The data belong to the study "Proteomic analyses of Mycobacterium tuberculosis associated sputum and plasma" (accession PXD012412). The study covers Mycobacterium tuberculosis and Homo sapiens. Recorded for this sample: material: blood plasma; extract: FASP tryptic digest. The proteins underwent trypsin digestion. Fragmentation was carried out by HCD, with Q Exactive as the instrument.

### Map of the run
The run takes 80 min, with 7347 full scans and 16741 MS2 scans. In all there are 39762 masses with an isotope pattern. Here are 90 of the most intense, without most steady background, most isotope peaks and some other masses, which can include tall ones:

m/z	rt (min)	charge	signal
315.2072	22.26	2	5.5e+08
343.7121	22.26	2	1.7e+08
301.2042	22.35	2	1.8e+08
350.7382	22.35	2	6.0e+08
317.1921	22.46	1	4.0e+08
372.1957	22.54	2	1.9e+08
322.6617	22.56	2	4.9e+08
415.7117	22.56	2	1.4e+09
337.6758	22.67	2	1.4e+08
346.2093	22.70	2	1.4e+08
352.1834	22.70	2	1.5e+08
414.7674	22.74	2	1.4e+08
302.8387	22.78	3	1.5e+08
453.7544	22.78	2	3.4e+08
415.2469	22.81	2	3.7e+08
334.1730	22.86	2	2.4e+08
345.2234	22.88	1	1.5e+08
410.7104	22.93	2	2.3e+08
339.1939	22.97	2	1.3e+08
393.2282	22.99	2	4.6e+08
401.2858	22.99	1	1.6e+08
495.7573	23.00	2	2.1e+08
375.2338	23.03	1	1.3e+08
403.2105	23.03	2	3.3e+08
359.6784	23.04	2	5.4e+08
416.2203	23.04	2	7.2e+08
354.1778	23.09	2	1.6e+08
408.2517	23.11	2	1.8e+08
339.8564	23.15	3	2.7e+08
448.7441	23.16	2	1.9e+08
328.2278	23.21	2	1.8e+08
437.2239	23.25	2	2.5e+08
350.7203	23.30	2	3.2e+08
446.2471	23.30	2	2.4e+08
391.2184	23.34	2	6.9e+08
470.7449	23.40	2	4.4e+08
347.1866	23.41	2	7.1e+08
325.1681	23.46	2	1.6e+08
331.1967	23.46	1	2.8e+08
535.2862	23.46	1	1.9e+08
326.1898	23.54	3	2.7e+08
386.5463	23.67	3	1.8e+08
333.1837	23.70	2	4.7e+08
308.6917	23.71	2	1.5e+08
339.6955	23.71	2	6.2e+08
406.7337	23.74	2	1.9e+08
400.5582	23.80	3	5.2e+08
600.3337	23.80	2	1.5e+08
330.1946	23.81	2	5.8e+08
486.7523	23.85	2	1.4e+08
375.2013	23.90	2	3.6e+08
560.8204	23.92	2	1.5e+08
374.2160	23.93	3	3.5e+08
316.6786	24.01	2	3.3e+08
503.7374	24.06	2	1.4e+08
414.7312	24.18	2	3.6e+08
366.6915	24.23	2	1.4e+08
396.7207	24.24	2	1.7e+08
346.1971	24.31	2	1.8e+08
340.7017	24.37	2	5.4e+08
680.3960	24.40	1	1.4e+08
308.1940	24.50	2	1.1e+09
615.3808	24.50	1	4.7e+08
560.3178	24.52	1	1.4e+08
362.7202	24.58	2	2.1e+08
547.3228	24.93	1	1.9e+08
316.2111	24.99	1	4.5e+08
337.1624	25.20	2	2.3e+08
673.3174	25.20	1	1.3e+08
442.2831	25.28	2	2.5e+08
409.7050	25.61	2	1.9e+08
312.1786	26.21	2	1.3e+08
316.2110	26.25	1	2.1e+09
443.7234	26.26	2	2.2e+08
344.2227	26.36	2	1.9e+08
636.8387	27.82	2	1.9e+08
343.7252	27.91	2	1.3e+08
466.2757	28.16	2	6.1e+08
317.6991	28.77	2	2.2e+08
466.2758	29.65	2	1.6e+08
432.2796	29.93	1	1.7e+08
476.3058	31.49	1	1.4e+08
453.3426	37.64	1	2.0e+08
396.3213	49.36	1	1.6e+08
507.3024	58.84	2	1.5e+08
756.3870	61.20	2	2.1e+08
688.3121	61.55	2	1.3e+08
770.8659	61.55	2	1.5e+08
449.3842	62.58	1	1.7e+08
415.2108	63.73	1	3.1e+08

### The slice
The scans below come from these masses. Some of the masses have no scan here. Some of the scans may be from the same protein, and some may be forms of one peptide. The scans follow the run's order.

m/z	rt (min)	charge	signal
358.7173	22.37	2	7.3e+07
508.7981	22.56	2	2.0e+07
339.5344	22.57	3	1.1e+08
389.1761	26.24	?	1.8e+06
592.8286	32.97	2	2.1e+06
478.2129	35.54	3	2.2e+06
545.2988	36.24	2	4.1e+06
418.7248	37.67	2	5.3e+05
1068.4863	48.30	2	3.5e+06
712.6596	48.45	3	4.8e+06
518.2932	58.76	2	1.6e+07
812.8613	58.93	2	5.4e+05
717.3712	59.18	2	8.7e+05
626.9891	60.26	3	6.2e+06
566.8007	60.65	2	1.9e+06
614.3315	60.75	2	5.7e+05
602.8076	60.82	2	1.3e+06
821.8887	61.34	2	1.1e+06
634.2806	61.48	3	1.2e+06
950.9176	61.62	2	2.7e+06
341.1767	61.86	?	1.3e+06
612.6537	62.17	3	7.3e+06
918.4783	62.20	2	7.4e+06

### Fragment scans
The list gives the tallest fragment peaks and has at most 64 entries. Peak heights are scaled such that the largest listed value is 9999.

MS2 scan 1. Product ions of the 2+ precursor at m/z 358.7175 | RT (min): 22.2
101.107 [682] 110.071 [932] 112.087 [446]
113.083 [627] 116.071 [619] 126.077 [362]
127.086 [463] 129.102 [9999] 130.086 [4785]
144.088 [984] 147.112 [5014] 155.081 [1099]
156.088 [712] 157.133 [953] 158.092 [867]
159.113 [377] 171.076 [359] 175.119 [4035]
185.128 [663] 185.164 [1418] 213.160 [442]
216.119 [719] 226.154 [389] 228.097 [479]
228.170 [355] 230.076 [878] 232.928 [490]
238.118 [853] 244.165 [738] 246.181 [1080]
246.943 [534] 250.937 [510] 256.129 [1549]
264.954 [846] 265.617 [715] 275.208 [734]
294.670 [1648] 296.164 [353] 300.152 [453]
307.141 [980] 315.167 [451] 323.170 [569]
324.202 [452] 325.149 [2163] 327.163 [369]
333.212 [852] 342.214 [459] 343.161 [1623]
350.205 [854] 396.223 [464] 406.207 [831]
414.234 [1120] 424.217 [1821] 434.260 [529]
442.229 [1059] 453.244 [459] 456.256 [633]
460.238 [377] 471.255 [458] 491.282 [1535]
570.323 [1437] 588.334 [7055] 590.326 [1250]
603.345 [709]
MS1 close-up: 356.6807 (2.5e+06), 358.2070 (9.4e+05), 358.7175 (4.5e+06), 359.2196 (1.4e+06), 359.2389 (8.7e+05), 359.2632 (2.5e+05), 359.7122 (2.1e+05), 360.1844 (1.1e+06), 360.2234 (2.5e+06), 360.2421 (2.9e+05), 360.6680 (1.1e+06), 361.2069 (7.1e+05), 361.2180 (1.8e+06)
Interpretation: KPGTSVK (confidence 0.99)
Ion assignments: 101.107 a(1), 129.102 y(1)-H2O, 130.086 y(1)-NH3, 147.112 y(1), 226.154 b(2), 228.170 y(2)-H2O, 238.118 PGT-H2O internal, 246.181 y(2), 256.129 PGT internal, 294.670 y(6)++, 333.212 y(3), 343.161 PGTS internal, 350.205 precursor-NH3++, 434.260 y(4), 442.229 PGTSV internal, 453.244 b(5)-H2O, 471.255 b(5), 491.282 y(5), 570.323 b(6), 588.334 y(6)

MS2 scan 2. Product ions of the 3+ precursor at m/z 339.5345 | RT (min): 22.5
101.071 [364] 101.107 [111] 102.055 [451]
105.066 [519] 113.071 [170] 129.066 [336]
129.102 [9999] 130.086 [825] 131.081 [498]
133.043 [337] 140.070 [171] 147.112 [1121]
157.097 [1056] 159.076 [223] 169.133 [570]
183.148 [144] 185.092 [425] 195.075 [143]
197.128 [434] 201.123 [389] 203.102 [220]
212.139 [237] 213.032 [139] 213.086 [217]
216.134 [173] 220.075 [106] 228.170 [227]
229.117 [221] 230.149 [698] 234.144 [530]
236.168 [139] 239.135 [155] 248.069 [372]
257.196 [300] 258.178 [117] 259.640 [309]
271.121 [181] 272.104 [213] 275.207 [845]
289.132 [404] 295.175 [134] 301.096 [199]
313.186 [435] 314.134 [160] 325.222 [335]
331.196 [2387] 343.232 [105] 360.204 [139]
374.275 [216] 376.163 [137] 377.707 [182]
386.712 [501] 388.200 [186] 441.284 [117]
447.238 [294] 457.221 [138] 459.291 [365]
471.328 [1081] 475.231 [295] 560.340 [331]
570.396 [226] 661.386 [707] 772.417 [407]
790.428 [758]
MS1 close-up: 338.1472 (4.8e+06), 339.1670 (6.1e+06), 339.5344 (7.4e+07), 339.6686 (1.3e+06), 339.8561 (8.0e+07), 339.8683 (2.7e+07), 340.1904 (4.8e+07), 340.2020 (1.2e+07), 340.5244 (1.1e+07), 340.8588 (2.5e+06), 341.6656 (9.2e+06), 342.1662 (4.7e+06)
Interpretation: ASC[+57.0215]KVPVKK (confidence 0.99)
Ion assignments: 101.107 immonium K, 129.102 y(1)-H2O, 130.086 y(1)-NH3, 131.081 a(2), 133.043 immonium C(cam), 147.112 y(1), 159.076 b(2), 236.168 y(4)++, 257.196 y(2)-H2O, 258.178 y(2)-NH3, 275.207 y(2), 301.096 b(3)-H2O, 374.275 y(3), 471.328 y(4), 570.396 y(5)

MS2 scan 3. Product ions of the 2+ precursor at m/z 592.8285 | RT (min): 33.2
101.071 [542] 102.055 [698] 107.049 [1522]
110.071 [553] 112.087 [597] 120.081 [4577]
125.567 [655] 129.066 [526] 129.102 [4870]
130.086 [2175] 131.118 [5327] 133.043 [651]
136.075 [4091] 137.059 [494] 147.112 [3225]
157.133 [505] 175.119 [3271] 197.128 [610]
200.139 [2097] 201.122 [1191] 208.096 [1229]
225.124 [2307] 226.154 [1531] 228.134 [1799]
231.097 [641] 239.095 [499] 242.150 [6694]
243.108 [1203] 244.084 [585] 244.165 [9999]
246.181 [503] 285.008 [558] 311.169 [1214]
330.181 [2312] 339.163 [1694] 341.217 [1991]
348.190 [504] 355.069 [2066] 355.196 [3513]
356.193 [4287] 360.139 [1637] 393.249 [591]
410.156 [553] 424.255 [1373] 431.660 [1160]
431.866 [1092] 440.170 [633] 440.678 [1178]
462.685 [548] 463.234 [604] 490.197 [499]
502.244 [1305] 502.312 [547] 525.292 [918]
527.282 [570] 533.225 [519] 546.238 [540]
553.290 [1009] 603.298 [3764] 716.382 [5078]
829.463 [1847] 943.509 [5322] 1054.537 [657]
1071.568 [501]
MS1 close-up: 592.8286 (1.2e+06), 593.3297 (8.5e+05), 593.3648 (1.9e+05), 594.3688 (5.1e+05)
Interpretation: IQNILTEEPK (confidence 0.99)
Ion assignments: 101.071 immonium Q, 102.055 immonium E, 129.102 y(1)-H2O, 130.086 y(1)-NH3, 147.112 y(1), 200.139 NI-CO internal, 225.124 b(2)-NH3, 226.154 y(2)-H2O, 228.134 NI internal, 231.097 TE internal, 242.150 b(2), 243.108 QN internal, 244.165 y(2), 339.163 b(3)-NH3, 341.217 NIL internal, 355.196 y(3)-H2O, 356.193 b(3), 360.139 TEE internal, 527.282 y(9)-H2O++, 603.298 y(5), 716.382 y(6), 829.463 y(7), 943.509 y(8), 1054.537 y(9)-NH3, 1071.568 y(9)

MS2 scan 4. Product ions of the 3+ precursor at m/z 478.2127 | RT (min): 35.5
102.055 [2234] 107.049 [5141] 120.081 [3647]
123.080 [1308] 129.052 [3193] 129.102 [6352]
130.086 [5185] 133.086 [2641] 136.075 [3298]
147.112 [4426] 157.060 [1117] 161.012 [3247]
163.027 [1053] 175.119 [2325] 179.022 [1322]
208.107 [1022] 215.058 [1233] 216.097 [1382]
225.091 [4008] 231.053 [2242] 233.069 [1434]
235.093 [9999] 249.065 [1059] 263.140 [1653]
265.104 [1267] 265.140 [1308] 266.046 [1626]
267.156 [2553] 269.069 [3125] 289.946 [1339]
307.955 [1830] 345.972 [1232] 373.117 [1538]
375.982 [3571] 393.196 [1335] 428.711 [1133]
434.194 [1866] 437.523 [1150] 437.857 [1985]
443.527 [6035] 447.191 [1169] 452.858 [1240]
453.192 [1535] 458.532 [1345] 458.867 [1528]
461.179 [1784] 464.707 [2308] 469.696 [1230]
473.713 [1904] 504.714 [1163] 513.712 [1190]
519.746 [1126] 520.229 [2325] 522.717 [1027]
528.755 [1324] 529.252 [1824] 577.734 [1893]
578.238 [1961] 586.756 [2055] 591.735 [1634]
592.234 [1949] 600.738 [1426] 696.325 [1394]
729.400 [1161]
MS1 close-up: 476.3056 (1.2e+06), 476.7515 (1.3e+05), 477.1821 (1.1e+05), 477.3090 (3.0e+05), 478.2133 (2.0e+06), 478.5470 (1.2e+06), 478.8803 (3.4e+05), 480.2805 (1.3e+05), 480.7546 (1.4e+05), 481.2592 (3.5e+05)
Interpretation: FMDRC[+57.0215]MPEAFK with an M+1 precursor (confidence 0.50)
Ion assignments: 102.055 immonium E, 120.081 immonium F, 129.102 y(1)-H2O, 130.086 y(1)-NH3, 147.112 y(1), 461.179 b(7)-NH3++, 469.696 b(7)++, 519.746 y(8)++

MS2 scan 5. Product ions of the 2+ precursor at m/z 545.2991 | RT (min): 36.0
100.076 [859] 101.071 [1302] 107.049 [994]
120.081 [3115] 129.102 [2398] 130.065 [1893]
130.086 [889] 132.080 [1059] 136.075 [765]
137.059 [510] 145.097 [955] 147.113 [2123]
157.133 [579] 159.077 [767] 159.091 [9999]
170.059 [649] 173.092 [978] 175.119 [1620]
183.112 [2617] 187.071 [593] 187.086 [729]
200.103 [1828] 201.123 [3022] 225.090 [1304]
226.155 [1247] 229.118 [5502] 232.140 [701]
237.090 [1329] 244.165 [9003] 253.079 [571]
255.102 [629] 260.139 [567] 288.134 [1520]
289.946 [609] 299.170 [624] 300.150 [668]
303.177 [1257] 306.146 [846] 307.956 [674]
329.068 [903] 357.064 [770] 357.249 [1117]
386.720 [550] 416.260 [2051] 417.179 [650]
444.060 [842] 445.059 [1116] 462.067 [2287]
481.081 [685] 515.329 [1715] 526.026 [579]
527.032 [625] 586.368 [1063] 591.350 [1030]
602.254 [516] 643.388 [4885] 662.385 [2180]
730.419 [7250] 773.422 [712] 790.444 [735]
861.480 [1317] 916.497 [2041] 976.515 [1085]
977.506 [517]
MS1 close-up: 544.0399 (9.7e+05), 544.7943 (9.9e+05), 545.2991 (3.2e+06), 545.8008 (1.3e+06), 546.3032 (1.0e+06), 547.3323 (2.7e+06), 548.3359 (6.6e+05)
Interpretation: LDAQASFLPK (confidence 0.99)
Ion assignments: 101.071 immonium Q, 120.081 immonium F, 129.102 y(1)-H2O, 130.086 y(1)-NH3, 147.113 y(1), 201.123 a(2), 226.155 y(2)-H2O, 229.118 b(2), 244.165 y(2), 288.134 ASF-H2O internal, 306.146 ASF internal, 357.249 y(3), 386.720 y(7)-H2O++, 591.350 y(5), 662.385 y(6), 773.422 y(7)-NH3, 790.444 y(7), 861.480 y(8), 976.515 y(9)

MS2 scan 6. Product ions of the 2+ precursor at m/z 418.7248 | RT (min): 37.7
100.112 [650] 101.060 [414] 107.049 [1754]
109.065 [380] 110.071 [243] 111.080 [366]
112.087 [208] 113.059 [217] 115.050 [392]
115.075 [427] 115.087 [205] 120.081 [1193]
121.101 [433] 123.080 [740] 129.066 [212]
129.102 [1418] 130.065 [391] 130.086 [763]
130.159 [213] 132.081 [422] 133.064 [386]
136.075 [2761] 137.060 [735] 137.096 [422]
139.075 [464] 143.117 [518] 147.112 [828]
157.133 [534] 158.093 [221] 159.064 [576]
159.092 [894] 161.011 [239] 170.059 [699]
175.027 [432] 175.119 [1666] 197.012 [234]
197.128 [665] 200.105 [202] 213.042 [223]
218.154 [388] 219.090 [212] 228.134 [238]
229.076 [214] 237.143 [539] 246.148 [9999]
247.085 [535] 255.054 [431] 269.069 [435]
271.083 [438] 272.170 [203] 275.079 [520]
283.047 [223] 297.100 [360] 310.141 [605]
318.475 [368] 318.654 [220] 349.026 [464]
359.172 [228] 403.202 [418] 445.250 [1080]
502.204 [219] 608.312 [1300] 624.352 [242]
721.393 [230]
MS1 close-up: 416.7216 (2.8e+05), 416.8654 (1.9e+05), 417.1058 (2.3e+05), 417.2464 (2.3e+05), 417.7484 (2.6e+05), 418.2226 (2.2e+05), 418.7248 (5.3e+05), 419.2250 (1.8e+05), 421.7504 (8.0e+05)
Interpretation: NLYNGVR with an M+1 precursor (confidence 0.70)
Ion assignments: 112.087 immonium R-NH3, 136.075 immonium Y, 158.093 y(1)-NH3, 175.119 y(1), 228.134 b(2), 445.250 y(4), 608.312 y(5), 721.393 y(6)

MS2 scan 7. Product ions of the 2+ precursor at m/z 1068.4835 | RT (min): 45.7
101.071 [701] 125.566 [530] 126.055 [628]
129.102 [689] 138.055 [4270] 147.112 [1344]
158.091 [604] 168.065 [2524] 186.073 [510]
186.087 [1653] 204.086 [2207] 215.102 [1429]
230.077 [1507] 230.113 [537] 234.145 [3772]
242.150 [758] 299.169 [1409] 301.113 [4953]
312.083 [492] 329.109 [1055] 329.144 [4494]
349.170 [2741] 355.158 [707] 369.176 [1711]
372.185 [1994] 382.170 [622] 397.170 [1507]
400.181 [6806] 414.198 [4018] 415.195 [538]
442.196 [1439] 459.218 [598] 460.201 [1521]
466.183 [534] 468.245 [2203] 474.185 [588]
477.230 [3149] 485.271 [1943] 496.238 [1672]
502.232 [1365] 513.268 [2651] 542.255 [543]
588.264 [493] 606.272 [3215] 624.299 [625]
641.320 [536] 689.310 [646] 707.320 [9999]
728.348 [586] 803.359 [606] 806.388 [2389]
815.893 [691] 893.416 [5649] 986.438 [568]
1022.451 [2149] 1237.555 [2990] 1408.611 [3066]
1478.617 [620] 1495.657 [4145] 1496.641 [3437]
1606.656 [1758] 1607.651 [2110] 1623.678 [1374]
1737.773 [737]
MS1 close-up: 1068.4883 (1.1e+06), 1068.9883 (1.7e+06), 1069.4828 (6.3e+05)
Interpretation: VDNALQSGNSQESVTEQDSK (confidence 0.99)
Ion assignments: 101.071 immonium Q, 129.102 y(1)-H2O, 147.112 y(1), 158.091 NA-CO internal, 186.087 NA internal, 215.102 b(2), 230.077 DN internal, 234.145 y(2), 242.150 LQ internal, 299.169 NAL internal, 301.113 DNA internal, 329.144 b(3), 349.170 y(3), 372.185 a(4), 382.170 b(4)-H2O, 400.181 b(4), 414.198 DNAL internal, 459.218 y(4)-H2O, 460.201 y(4)-NH3, 477.230 y(4), 485.271 a(5), 496.238 b(5)-NH3, 513.268 b(5), 588.264 y(5)-H2O, 606.272 y(5), 624.299 b(6)-NH3, 641.320 b(6), 689.310 y(6)-H2O, 707.320 y(6), 728.348 b(7), 803.359 y(15)-H2O++, 806.388 y(7), 893.416 y(8), 986.438 b(10), 1022.451 y(9), 1237.555 y(11), 1408.611 y(13), 1478.617 y(14)-NH3, 1495.657 y(14), 1606.656 y(15)-NH3, 1607.651 y(15)-NH3 13C, 1623.678 y(15)

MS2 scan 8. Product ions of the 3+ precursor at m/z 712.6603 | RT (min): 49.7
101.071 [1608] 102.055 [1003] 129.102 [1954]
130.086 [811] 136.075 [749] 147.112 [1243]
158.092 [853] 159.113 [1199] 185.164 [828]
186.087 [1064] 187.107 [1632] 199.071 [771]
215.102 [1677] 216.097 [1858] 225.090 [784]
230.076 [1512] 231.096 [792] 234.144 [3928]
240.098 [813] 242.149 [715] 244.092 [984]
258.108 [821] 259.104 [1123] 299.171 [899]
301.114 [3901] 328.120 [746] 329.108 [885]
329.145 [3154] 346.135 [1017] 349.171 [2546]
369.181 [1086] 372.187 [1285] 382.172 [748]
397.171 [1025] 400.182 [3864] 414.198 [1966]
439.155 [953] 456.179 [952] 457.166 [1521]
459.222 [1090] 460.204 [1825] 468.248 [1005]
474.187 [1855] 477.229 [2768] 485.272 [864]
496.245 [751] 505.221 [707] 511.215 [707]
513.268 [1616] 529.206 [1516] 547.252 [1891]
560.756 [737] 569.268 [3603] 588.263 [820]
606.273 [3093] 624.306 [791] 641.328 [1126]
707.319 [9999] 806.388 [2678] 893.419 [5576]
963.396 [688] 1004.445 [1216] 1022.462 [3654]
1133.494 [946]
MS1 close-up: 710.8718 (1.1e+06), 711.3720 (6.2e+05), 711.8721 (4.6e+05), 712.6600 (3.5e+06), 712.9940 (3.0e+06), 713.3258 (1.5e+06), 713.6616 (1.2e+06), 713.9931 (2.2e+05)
The same neutral mass as scan 7, at another charge, but 4 min later. The peaks in common include that scan's y(2), y(3), y(4), y(5), y(6), y(7), y(8) and y(9).
Interpretation: VDNALQSGNSQESVTEQDSK (confidence 0.99)
Ion assignments: 101.071 immonium Q, 102.055 immonium E, 129.102 y(1)-H2O, 130.086 y(1)-NH3, 147.112 y(1), 158.092 NA-CO internal, 186.087 NA internal, 187.107 a(2), 215.102 b(2), 216.097 QS internal, 230.076 DN internal, 231.096 TE internal, 234.144 y(2), 240.098 QE-H2O internal, 242.149 LQ internal, 244.092 QD internal, 258.108 QE internal, 259.104 SGN internal, 299.171 NAL internal, 301.114 DNA internal, 329.145 b(3), 346.135 SGNS internal, 349.171 y(3), 372.187 a(4), 382.172 b(4)-H2O, 400.182 b(4), 414.198 DNAL internal, 459.222 y(4)-H2O, 460.204 y(4)-NH3, 477.229 y(4), 485.272 a(5), 496.245 b(5)-NH3, 513.268 b(5), 588.263 y(5)-H2O, 606.273 y(5), 641.328 b(6), 707.319 y(6), 806.388 y(7), 893.419 y(8), 1004.445 y(9)-H2O, 1022.462 y(9), 1133.494 y(10)-NH3

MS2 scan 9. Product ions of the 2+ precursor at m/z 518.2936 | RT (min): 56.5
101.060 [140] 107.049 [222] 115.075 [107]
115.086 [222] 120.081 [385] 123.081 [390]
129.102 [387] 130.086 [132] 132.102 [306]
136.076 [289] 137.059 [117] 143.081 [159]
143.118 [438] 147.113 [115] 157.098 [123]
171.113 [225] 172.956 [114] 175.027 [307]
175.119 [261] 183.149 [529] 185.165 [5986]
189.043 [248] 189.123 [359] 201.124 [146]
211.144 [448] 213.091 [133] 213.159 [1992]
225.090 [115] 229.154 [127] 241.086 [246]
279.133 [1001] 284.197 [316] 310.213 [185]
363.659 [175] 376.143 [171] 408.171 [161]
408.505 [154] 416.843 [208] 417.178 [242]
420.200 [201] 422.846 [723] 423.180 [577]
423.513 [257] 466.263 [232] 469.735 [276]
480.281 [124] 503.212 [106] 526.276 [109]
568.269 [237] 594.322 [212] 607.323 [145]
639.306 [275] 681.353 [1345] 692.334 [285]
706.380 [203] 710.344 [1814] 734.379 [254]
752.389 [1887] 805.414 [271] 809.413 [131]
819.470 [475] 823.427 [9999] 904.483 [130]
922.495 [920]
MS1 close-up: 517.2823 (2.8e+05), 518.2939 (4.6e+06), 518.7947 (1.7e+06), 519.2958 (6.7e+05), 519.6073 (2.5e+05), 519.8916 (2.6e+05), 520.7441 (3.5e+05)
Interpretation: unidentified

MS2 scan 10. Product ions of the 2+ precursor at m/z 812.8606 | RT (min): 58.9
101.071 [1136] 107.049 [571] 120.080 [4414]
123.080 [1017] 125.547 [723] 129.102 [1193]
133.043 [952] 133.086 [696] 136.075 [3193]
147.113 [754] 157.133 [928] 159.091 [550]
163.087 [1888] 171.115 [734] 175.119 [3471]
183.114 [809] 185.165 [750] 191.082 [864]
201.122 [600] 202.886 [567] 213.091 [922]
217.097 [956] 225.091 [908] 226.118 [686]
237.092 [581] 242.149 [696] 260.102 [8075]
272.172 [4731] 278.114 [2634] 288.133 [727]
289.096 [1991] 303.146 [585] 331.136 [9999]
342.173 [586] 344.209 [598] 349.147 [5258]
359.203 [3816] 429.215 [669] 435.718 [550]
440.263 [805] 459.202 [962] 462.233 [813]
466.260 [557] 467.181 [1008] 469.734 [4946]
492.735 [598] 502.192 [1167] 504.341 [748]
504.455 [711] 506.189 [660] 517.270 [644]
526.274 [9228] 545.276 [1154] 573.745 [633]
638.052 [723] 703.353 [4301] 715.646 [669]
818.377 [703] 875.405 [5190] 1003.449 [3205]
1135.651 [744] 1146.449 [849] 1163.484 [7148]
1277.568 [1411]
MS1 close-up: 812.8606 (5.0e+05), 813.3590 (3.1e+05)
Interpretation: [+43.0058]-FSAIC[+57.0215]QGDGTWSPR (confidence 0.90)
Ion assignments: 101.071 immonium Q, 120.080 immonium F, 133.043 immonium C(cam), 159.091 immonium W, 163.087 a(1), 175.119 y(1), 191.082 b(1), 260.102 b(2)-H2O, 272.172 y(2), 278.114 b(2), 288.133 TW internal, 289.096 C[+57.0215]Q internal, 331.136 b(3)-H2O, 342.173 y(3)-NH3, 349.147 b(3), 359.203 y(3), 459.202 IC[+57.0215]QG internal, 462.233 b(4), 545.276 y(4), 573.745 y(10)-NH3++, 703.353 y(6), 818.377 y(7), 875.405 y(8), 1003.449 y(9), 1146.449 y(10)-NH3, 1163.484 y(10)

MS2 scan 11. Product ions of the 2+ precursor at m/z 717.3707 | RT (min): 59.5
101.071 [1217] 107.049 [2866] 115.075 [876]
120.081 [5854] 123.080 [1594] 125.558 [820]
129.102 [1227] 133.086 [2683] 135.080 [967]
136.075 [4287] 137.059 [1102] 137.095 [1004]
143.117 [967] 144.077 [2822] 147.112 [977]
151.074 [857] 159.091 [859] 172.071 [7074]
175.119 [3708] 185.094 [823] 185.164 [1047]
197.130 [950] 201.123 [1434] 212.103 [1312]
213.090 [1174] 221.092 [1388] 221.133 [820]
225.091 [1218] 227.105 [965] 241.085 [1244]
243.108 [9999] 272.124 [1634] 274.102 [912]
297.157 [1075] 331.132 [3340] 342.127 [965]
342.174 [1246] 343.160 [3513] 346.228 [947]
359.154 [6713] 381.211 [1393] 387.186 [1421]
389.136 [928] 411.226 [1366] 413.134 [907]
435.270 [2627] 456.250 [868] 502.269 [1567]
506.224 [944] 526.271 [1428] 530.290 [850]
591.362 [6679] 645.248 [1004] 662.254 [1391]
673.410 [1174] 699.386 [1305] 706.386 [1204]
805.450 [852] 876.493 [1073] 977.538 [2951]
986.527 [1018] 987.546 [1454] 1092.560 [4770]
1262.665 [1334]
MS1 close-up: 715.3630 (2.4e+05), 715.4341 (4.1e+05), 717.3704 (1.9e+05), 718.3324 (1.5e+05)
Interpretation: [+43.0058]-QAVDTAVDGVFIR (confidence 0.90)
Ion assignments: 101.071 immonium Q, 120.081 immonium F, 144.077 a(1), 172.071 b(1), 175.119 y(1), 243.108 b(2), 272.124 VDG internal, 342.174 b(3), 343.160 AVDG internal, 387.186 AVDT internal, 435.270 y(3), 591.362 y(5), 706.386 y(6), 805.450 y(7), 876.493 y(8), 977.538 y(9), 1092.560 y(10), 1262.665 y(12)

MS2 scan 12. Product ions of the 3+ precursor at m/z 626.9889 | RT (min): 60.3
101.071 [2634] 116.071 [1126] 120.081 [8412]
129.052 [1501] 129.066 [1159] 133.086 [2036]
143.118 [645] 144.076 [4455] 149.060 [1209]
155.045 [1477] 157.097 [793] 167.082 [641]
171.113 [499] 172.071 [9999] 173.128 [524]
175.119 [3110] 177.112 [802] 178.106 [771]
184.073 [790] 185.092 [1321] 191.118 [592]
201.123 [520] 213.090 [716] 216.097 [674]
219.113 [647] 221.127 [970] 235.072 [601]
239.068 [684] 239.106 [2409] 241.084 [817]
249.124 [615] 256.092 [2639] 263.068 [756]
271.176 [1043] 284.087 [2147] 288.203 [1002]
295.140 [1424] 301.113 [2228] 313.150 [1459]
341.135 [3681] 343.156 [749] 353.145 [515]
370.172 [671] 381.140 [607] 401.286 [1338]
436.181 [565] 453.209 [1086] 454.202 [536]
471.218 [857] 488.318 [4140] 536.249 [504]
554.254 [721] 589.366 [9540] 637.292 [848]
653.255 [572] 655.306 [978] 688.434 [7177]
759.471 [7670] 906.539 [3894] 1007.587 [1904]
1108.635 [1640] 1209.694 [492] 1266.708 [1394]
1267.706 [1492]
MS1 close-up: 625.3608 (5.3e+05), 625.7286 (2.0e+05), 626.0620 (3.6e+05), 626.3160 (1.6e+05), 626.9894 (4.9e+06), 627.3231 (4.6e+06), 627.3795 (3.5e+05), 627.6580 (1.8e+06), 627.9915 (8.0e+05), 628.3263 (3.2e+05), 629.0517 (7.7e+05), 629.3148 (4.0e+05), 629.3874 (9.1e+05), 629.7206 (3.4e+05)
Interpretation: [+43.0058]-QEPSQGTTTFAVTSILR (confidence 0.75)
Ion assignments: 101.071 immonium Q, 120.081 immonium F, 143.118 AV-CO internal, 144.076 a(1), 157.097 PS-CO internal, 167.082 PS-H2O internal, 171.113 AV internal, 172.071 b(1), 173.128 VT-CO internal, 175.119 y(1), 185.092 PS internal, 191.118 FA-CO internal, 201.123 VT internal, 216.097 SQ internal, 219.113 FA internal, 221.127 TF-CO internal, 249.124 TF internal, 271.176 y(2)-NH3, 284.087 b(2)-NH3, 288.203 y(2), 295.140 PSQ-H2O internal, 301.113 b(2), 313.150 PSQ internal, 370.172 a(3), 381.140 b(3)-NH3, 401.286 y(3), 471.218 PSQGT internal, 488.318 y(4), 589.366 y(5), 653.255 b(6)-NH3, 688.434 y(6), 759.471 y(7), 906.539 y(8), 1007.587 y(9), 1108.635 y(10), 1266.708 y(12), 1267.706 y(12) 13C

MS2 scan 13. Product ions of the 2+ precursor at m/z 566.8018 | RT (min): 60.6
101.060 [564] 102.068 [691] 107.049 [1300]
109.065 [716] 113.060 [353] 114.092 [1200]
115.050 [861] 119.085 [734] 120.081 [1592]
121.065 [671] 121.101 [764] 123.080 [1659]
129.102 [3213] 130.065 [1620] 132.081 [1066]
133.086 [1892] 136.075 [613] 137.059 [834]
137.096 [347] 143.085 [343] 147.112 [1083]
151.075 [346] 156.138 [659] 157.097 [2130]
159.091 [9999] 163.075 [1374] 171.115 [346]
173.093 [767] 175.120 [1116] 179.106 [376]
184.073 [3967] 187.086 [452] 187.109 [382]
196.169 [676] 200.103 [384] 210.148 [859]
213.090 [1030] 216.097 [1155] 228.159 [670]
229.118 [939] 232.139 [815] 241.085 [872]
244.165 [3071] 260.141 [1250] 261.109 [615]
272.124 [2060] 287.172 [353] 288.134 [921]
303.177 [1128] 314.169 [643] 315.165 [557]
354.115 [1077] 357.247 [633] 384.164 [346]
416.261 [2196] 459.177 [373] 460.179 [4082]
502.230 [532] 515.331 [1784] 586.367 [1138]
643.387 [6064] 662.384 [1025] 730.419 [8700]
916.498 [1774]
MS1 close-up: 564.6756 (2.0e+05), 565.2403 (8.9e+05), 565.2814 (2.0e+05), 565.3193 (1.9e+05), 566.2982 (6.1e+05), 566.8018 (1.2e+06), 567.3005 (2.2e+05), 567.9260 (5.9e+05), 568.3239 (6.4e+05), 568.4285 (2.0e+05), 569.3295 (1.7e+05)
Compared with scan 5, this peptide measures about 43.01 Da heavier. The peaks in common include scan 5's y(1), y(2), y(3) and y(6). Moved by the same mass: that scan's b(2) to 272.124.
Interpretation: [+43.0058]-LDAQASFLPK (confidence 0.60)
Ion assignments: 120.081 immonium F, 129.102 a(1), 147.112 y(1), 157.097 b(1), 244.165 y(2), 272.124 b(2), 287.172 y(5)-H2O++, 315.165 a(3), 357.247 y(3), 662.384 y(6)

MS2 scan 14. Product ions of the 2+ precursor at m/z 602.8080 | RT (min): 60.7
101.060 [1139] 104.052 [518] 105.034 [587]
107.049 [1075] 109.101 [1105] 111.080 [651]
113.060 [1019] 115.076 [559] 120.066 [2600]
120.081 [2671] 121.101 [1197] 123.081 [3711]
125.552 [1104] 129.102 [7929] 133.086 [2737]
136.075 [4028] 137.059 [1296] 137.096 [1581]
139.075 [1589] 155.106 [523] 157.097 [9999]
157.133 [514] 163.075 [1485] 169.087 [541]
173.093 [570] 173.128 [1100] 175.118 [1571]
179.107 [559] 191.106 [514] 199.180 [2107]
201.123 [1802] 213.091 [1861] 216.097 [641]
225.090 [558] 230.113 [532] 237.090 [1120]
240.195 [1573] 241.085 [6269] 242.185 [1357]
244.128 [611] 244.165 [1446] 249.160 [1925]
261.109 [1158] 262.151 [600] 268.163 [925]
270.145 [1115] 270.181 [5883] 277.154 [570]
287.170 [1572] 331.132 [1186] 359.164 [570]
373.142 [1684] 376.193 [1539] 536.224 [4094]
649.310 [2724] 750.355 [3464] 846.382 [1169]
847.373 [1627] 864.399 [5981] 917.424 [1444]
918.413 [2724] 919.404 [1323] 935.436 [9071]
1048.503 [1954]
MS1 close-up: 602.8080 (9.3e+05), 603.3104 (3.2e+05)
Interpretation: [+43.0058]-LIANTLC[+57.0215]NSR (confidence 0.85)
Ion assignments: 129.102 a(1), 157.097 b(1), 175.118 y(1), 216.097 NT internal, 242.185 a(2), 262.151 y(2), 270.181 b(2), 359.164 y(3)-NH3, 376.193 y(3), 536.224 y(4), 649.310 y(5), 750.355 y(6), 846.382 y(7)-H2O, 847.373 y(7)-NH3, 864.399 y(7), 917.424 y(8)-H2O, 918.413 y(8)-NH3, 935.436 y(8)

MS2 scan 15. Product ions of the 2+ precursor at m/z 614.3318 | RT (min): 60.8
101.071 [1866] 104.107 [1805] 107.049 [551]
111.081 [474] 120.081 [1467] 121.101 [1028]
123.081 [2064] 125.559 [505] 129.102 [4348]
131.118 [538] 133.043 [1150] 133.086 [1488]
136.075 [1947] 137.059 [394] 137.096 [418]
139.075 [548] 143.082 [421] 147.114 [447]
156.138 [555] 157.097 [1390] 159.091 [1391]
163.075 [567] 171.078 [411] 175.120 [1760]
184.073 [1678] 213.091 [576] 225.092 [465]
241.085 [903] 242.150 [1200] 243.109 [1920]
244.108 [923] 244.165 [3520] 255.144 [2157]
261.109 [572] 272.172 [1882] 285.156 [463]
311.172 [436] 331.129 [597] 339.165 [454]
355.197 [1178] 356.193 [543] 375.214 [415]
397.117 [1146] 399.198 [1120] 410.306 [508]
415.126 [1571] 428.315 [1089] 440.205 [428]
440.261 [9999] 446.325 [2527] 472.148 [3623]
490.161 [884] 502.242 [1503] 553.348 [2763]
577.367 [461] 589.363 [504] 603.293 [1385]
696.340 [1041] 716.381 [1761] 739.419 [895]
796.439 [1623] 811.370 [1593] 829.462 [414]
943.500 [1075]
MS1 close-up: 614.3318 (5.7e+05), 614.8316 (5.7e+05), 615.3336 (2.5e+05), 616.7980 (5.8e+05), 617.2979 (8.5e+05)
Against scan 3, the neutral mass is about 43.01 Da heavier. Recurring here: scan 3's y(1), y(2), y(5), y(6), y(7) and y(8). Shifted by that mass: scan 3's b(2) to 285.156, b(3) to 399.198.
Interpretation: [+43.0058]-IQNILTEEPK (confidence 0.90)
Ion assignments: 101.071 immonium Q, 129.102 a(1), 147.114 y(1), 157.097 b(1), 244.165 y(2), 285.156 b(2), 355.197 y(3)-H2O, 356.193 QNI internal, 399.198 b(3), 502.242 y(4), 603.293 y(5), 716.381 y(6), 829.462 y(7), 943.500 y(8)

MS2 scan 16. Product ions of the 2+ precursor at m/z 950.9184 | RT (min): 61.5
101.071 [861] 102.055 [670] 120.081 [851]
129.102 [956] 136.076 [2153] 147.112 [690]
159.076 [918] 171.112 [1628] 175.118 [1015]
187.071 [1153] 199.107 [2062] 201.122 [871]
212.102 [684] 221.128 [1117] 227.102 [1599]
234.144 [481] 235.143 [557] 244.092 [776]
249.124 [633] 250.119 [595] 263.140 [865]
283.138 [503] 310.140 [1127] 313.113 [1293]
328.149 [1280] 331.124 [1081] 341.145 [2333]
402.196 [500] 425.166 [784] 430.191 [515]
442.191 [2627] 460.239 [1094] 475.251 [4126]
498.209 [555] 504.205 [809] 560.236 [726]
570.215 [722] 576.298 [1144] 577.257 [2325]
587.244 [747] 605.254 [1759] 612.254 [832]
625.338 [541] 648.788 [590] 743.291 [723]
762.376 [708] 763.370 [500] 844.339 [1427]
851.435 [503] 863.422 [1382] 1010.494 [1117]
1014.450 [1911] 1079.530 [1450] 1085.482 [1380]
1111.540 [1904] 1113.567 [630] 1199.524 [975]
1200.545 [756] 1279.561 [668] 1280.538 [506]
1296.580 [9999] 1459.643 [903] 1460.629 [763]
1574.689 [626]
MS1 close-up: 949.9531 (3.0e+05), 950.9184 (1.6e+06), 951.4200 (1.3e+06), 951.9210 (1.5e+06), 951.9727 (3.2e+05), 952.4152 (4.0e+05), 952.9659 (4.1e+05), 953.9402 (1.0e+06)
Interpretation: TPENYPNAGLTMNYC[+57.0215]R (confidence 0.99)
Ion assignments: 102.055 immonium E, 136.076 immonium Y, 171.112 a(2), 175.118 y(1), 199.107 b(2), 212.102 PN internal, 227.102 PE internal, 244.092 EN internal, 283.138 PNA internal, 310.140 b(3)-H2O, 328.149 b(3), 341.145 PEN internal, 425.166 b(4)-NH3, 442.191 b(4), 498.209 y(3), 504.205 PENY internal, 577.257 a(5), 587.244 b(5)-H2O, 605.254 b(5), 612.254 y(4), 648.788 y(11)++, 743.291 y(5), 844.339 y(6), 1014.450 y(8), 1085.482 y(9), 1199.524 y(10), 1279.561 y(11)-NH3, 1296.580 y(11), 1459.643 y(12)

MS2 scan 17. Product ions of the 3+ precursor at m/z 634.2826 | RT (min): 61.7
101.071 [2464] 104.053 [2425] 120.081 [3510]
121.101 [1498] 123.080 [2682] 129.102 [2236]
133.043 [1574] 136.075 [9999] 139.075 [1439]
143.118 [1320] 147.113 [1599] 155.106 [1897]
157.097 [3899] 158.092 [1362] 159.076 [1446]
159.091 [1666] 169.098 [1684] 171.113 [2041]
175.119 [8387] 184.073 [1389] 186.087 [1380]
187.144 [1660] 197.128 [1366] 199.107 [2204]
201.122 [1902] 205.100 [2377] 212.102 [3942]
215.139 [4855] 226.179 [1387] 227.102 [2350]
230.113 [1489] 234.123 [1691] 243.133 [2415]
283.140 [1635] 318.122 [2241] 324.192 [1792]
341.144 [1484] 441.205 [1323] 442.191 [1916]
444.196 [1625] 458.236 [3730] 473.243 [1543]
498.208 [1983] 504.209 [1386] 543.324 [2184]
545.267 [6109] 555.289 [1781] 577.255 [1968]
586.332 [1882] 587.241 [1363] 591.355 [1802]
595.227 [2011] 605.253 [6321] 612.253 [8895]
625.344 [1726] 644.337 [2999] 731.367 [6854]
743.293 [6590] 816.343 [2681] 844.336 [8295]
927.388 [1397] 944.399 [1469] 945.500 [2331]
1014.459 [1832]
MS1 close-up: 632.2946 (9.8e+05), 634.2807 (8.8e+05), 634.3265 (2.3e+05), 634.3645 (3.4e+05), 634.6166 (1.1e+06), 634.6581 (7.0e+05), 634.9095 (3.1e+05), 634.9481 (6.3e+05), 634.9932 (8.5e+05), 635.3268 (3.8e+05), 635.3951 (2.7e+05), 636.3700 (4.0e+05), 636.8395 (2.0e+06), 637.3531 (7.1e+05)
The same neutral mass as scan 16, at another charge and at about the same time. Shared peaks include that scan's b(4), b(5), y(1), y(3), y(4), y(5), y(6) and y(8).
Interpretation: TPENYPNAGLTMNYC[+57.0215]R (confidence 0.99)
Ion assignments: 104.053 immonium M, 133.043 immonium C(cam), 136.075 immonium Y, 158.092 y(1)-NH3, 171.113 a(2), 175.119 y(1), 186.087 NA internal, 187.144 LT-CO internal, 197.128 LT-H2O internal, 199.107 b(2), 212.102 PN internal, 215.139 LT internal, 227.102 PE internal, 283.140 PNA internal, 318.122 y(2)-NH3, 341.144 PEN internal, 442.191 b(4), 498.208 y(3), 504.209 PENY internal, 577.255 a(5), 587.241 b(5)-H2O, 595.227 y(4)-NH3, 605.253 b(5), 612.253 y(4), 743.293 y(5), 816.343 b(7), 844.336 y(6), 927.388 b(9)-NH3, 944.399 b(9), 1014.459 y(8)

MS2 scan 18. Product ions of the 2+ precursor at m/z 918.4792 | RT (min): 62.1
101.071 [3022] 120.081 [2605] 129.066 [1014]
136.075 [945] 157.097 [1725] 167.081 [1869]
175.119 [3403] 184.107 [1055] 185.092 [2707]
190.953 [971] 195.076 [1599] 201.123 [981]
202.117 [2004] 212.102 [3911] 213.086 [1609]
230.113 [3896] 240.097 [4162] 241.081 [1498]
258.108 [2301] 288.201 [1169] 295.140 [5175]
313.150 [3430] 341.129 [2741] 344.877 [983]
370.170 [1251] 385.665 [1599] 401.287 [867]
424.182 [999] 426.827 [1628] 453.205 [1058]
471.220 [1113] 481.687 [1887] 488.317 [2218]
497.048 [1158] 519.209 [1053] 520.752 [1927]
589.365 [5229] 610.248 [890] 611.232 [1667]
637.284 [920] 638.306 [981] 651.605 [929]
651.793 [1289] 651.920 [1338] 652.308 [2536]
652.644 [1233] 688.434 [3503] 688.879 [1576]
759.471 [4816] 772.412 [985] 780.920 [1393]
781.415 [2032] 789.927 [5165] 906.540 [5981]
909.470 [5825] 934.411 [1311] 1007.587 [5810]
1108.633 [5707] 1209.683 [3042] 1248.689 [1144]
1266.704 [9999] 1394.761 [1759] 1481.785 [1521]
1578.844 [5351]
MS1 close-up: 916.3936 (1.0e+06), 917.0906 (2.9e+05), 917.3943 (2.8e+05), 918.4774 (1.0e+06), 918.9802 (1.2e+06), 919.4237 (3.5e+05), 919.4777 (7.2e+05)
Interpretation: QEPSQGTTTFAVTSILR (confidence 0.99)
Ion assignments: 101.071 a(1), 120.081 immonium F, 157.097 PS-CO internal, 167.081 PS-H2O internal, 175.119 y(1), 185.092 PS internal, 201.123 VT internal, 230.113 a(2), 240.097 b(2)-H2O, 241.081 b(2)-NH3, 258.108 b(2), 288.201 y(2), 295.140 PSQ-H2O internal, 313.150 PSQ internal, 370.170 PSQG internal, 401.287 y(3), 424.182 b(4)-H2O, 471.220 PSQGT internal, 488.317 y(4), 589.365 y(5), 610.248 b(6)-NH3, 688.434 y(6), 688.879 y(13)-H2O++, 759.471 y(7), 780.920 y(15)-H2O++, 781.415 y(15)-NH3++, 789.927 y(15)++, 906.540 y(8), 909.470 precursor-H2O++, 1007.587 y(9), 1108.633 y(10), 1209.683 y(11), 1248.689 y(12)-H2O, 1266.704 y(12), 1394.761 y(13), 1481.785 y(14), 1578.844 y(15)

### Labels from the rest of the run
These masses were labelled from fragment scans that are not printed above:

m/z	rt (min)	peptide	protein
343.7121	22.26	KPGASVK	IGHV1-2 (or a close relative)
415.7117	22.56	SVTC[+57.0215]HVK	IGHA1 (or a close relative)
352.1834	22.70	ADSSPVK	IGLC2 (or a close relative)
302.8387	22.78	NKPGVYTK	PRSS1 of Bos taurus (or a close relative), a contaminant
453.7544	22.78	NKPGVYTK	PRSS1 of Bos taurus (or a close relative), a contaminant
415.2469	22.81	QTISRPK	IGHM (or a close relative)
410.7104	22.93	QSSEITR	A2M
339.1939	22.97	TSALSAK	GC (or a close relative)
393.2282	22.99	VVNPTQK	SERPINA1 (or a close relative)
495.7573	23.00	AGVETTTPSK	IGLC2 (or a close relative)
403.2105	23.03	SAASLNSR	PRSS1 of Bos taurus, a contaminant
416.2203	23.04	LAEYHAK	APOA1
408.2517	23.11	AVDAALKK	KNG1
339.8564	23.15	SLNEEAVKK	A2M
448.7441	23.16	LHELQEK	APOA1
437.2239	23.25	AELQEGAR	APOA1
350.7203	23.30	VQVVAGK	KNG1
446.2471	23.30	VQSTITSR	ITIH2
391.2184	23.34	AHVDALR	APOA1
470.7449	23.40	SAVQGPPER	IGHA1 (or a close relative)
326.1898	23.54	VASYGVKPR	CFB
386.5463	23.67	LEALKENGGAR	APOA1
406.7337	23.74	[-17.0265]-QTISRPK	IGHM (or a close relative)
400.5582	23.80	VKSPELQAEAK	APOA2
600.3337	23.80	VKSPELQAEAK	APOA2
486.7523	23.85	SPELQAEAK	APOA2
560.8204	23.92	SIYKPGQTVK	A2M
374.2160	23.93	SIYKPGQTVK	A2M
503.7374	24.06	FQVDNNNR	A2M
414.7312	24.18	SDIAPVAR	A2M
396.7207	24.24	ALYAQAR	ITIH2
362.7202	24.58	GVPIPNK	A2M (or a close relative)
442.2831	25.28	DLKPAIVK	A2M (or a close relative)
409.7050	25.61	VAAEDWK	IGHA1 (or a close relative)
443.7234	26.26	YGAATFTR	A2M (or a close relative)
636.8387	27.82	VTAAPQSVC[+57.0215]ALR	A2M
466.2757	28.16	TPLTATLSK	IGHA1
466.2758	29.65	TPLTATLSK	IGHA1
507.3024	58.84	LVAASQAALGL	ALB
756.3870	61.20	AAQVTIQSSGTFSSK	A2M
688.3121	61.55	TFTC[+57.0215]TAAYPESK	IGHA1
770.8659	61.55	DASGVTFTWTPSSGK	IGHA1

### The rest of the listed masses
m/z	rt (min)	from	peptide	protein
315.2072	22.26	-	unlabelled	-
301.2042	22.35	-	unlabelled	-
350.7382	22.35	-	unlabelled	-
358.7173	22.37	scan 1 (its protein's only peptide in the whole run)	KPGTSVK	IGHV1-58 (rests on one peptide)
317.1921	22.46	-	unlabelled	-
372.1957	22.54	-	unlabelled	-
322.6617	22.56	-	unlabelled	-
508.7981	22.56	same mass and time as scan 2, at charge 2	ASC[+57.0215]KVPVKK	APOH
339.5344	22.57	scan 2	ASC[+57.0215]KVPVKK	APOH
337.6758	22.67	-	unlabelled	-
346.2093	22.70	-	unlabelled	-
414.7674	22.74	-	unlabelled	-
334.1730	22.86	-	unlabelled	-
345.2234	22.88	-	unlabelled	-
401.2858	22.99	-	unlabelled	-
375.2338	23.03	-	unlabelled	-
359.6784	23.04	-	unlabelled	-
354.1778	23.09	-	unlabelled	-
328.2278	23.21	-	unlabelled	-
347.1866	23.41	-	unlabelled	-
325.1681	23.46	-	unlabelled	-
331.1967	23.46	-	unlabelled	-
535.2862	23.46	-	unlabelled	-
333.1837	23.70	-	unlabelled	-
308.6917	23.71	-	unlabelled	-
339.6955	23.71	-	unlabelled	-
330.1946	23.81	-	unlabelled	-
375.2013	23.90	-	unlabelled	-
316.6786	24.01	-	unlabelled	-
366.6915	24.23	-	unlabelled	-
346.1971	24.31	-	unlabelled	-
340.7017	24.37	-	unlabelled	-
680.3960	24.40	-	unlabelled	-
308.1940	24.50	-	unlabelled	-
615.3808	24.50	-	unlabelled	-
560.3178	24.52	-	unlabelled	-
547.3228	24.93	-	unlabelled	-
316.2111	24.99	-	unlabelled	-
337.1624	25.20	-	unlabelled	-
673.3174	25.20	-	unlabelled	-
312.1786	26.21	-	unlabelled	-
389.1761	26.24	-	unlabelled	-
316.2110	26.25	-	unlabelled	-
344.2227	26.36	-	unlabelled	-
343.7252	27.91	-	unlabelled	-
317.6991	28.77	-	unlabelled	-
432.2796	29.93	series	likely a PEG-type polymer or detergent, one of a series with steps of C2H4O	-
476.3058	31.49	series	likely a PEG-type polymer or detergent, one of a series with steps of C2H4O	-
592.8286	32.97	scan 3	IQNILTEEPK	PON1
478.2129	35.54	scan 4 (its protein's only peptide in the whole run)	FMDRC[+57.0215]MPEAFK with an M+1 precursor (uncertain)	USP24, if the peptide is right (rests on one peptide)
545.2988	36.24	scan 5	LDAQASFLPK	ITIH1
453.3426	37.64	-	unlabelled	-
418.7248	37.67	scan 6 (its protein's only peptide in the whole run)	NLYNGVR with an M+1 precursor (uncertain)	nrp, if the peptide is right (rests on one peptide)
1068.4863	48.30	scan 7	VDNALQSGNSQESVTEQDSK	Immunoglobulin kappa light chain (P0DOX7) (or a close relative)
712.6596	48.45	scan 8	VDNALQSGNSQESVTEQDSK	Immunoglobulin kappa light chain (P0DOX7) (or a close relative)
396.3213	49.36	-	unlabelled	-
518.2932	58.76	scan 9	unlabelled	-
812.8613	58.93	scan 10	[+43.0058]-FSAIC[+57.0215]QGDGTWSPR	C4BPA
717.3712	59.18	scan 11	[+43.0058]-QAVDTAVDGVFIR	ITIH1
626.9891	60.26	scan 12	[+43.0058]-QEPSQGTTTFAVTSILR (uncertain)	IGHA1, if the peptide is right
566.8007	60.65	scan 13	[+43.0058]-LDAQASFLPK (uncertain)	ITIH1, if the peptide is right
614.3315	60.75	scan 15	[+43.0058]-IQNILTEEPK	PON1
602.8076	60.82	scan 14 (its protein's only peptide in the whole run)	[+43.0058]-LIANTLC[+57.0215]NSR	HABP2 (rests on one peptide)
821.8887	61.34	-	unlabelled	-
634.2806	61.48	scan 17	TPENYPNAGLTMNYC[+57.0215]R	PLG
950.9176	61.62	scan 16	TPENYPNAGLTMNYC[+57.0215]R	PLG
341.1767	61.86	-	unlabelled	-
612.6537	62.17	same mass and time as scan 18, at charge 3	QEPSQGTTTFAVTSILR	IGHA1
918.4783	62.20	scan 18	QEPSQGTTTFAVTSILR	IGHA1
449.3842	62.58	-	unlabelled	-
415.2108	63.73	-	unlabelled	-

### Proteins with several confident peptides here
- Scans 5 and 11: 2 peptides of Inter-alpha-trypsin inhibitor heavy chain H1 (ITIH1, P19827). These scans cover residues 42-54 and 205-214 of its 911 residues. Scan 13 may belong here too.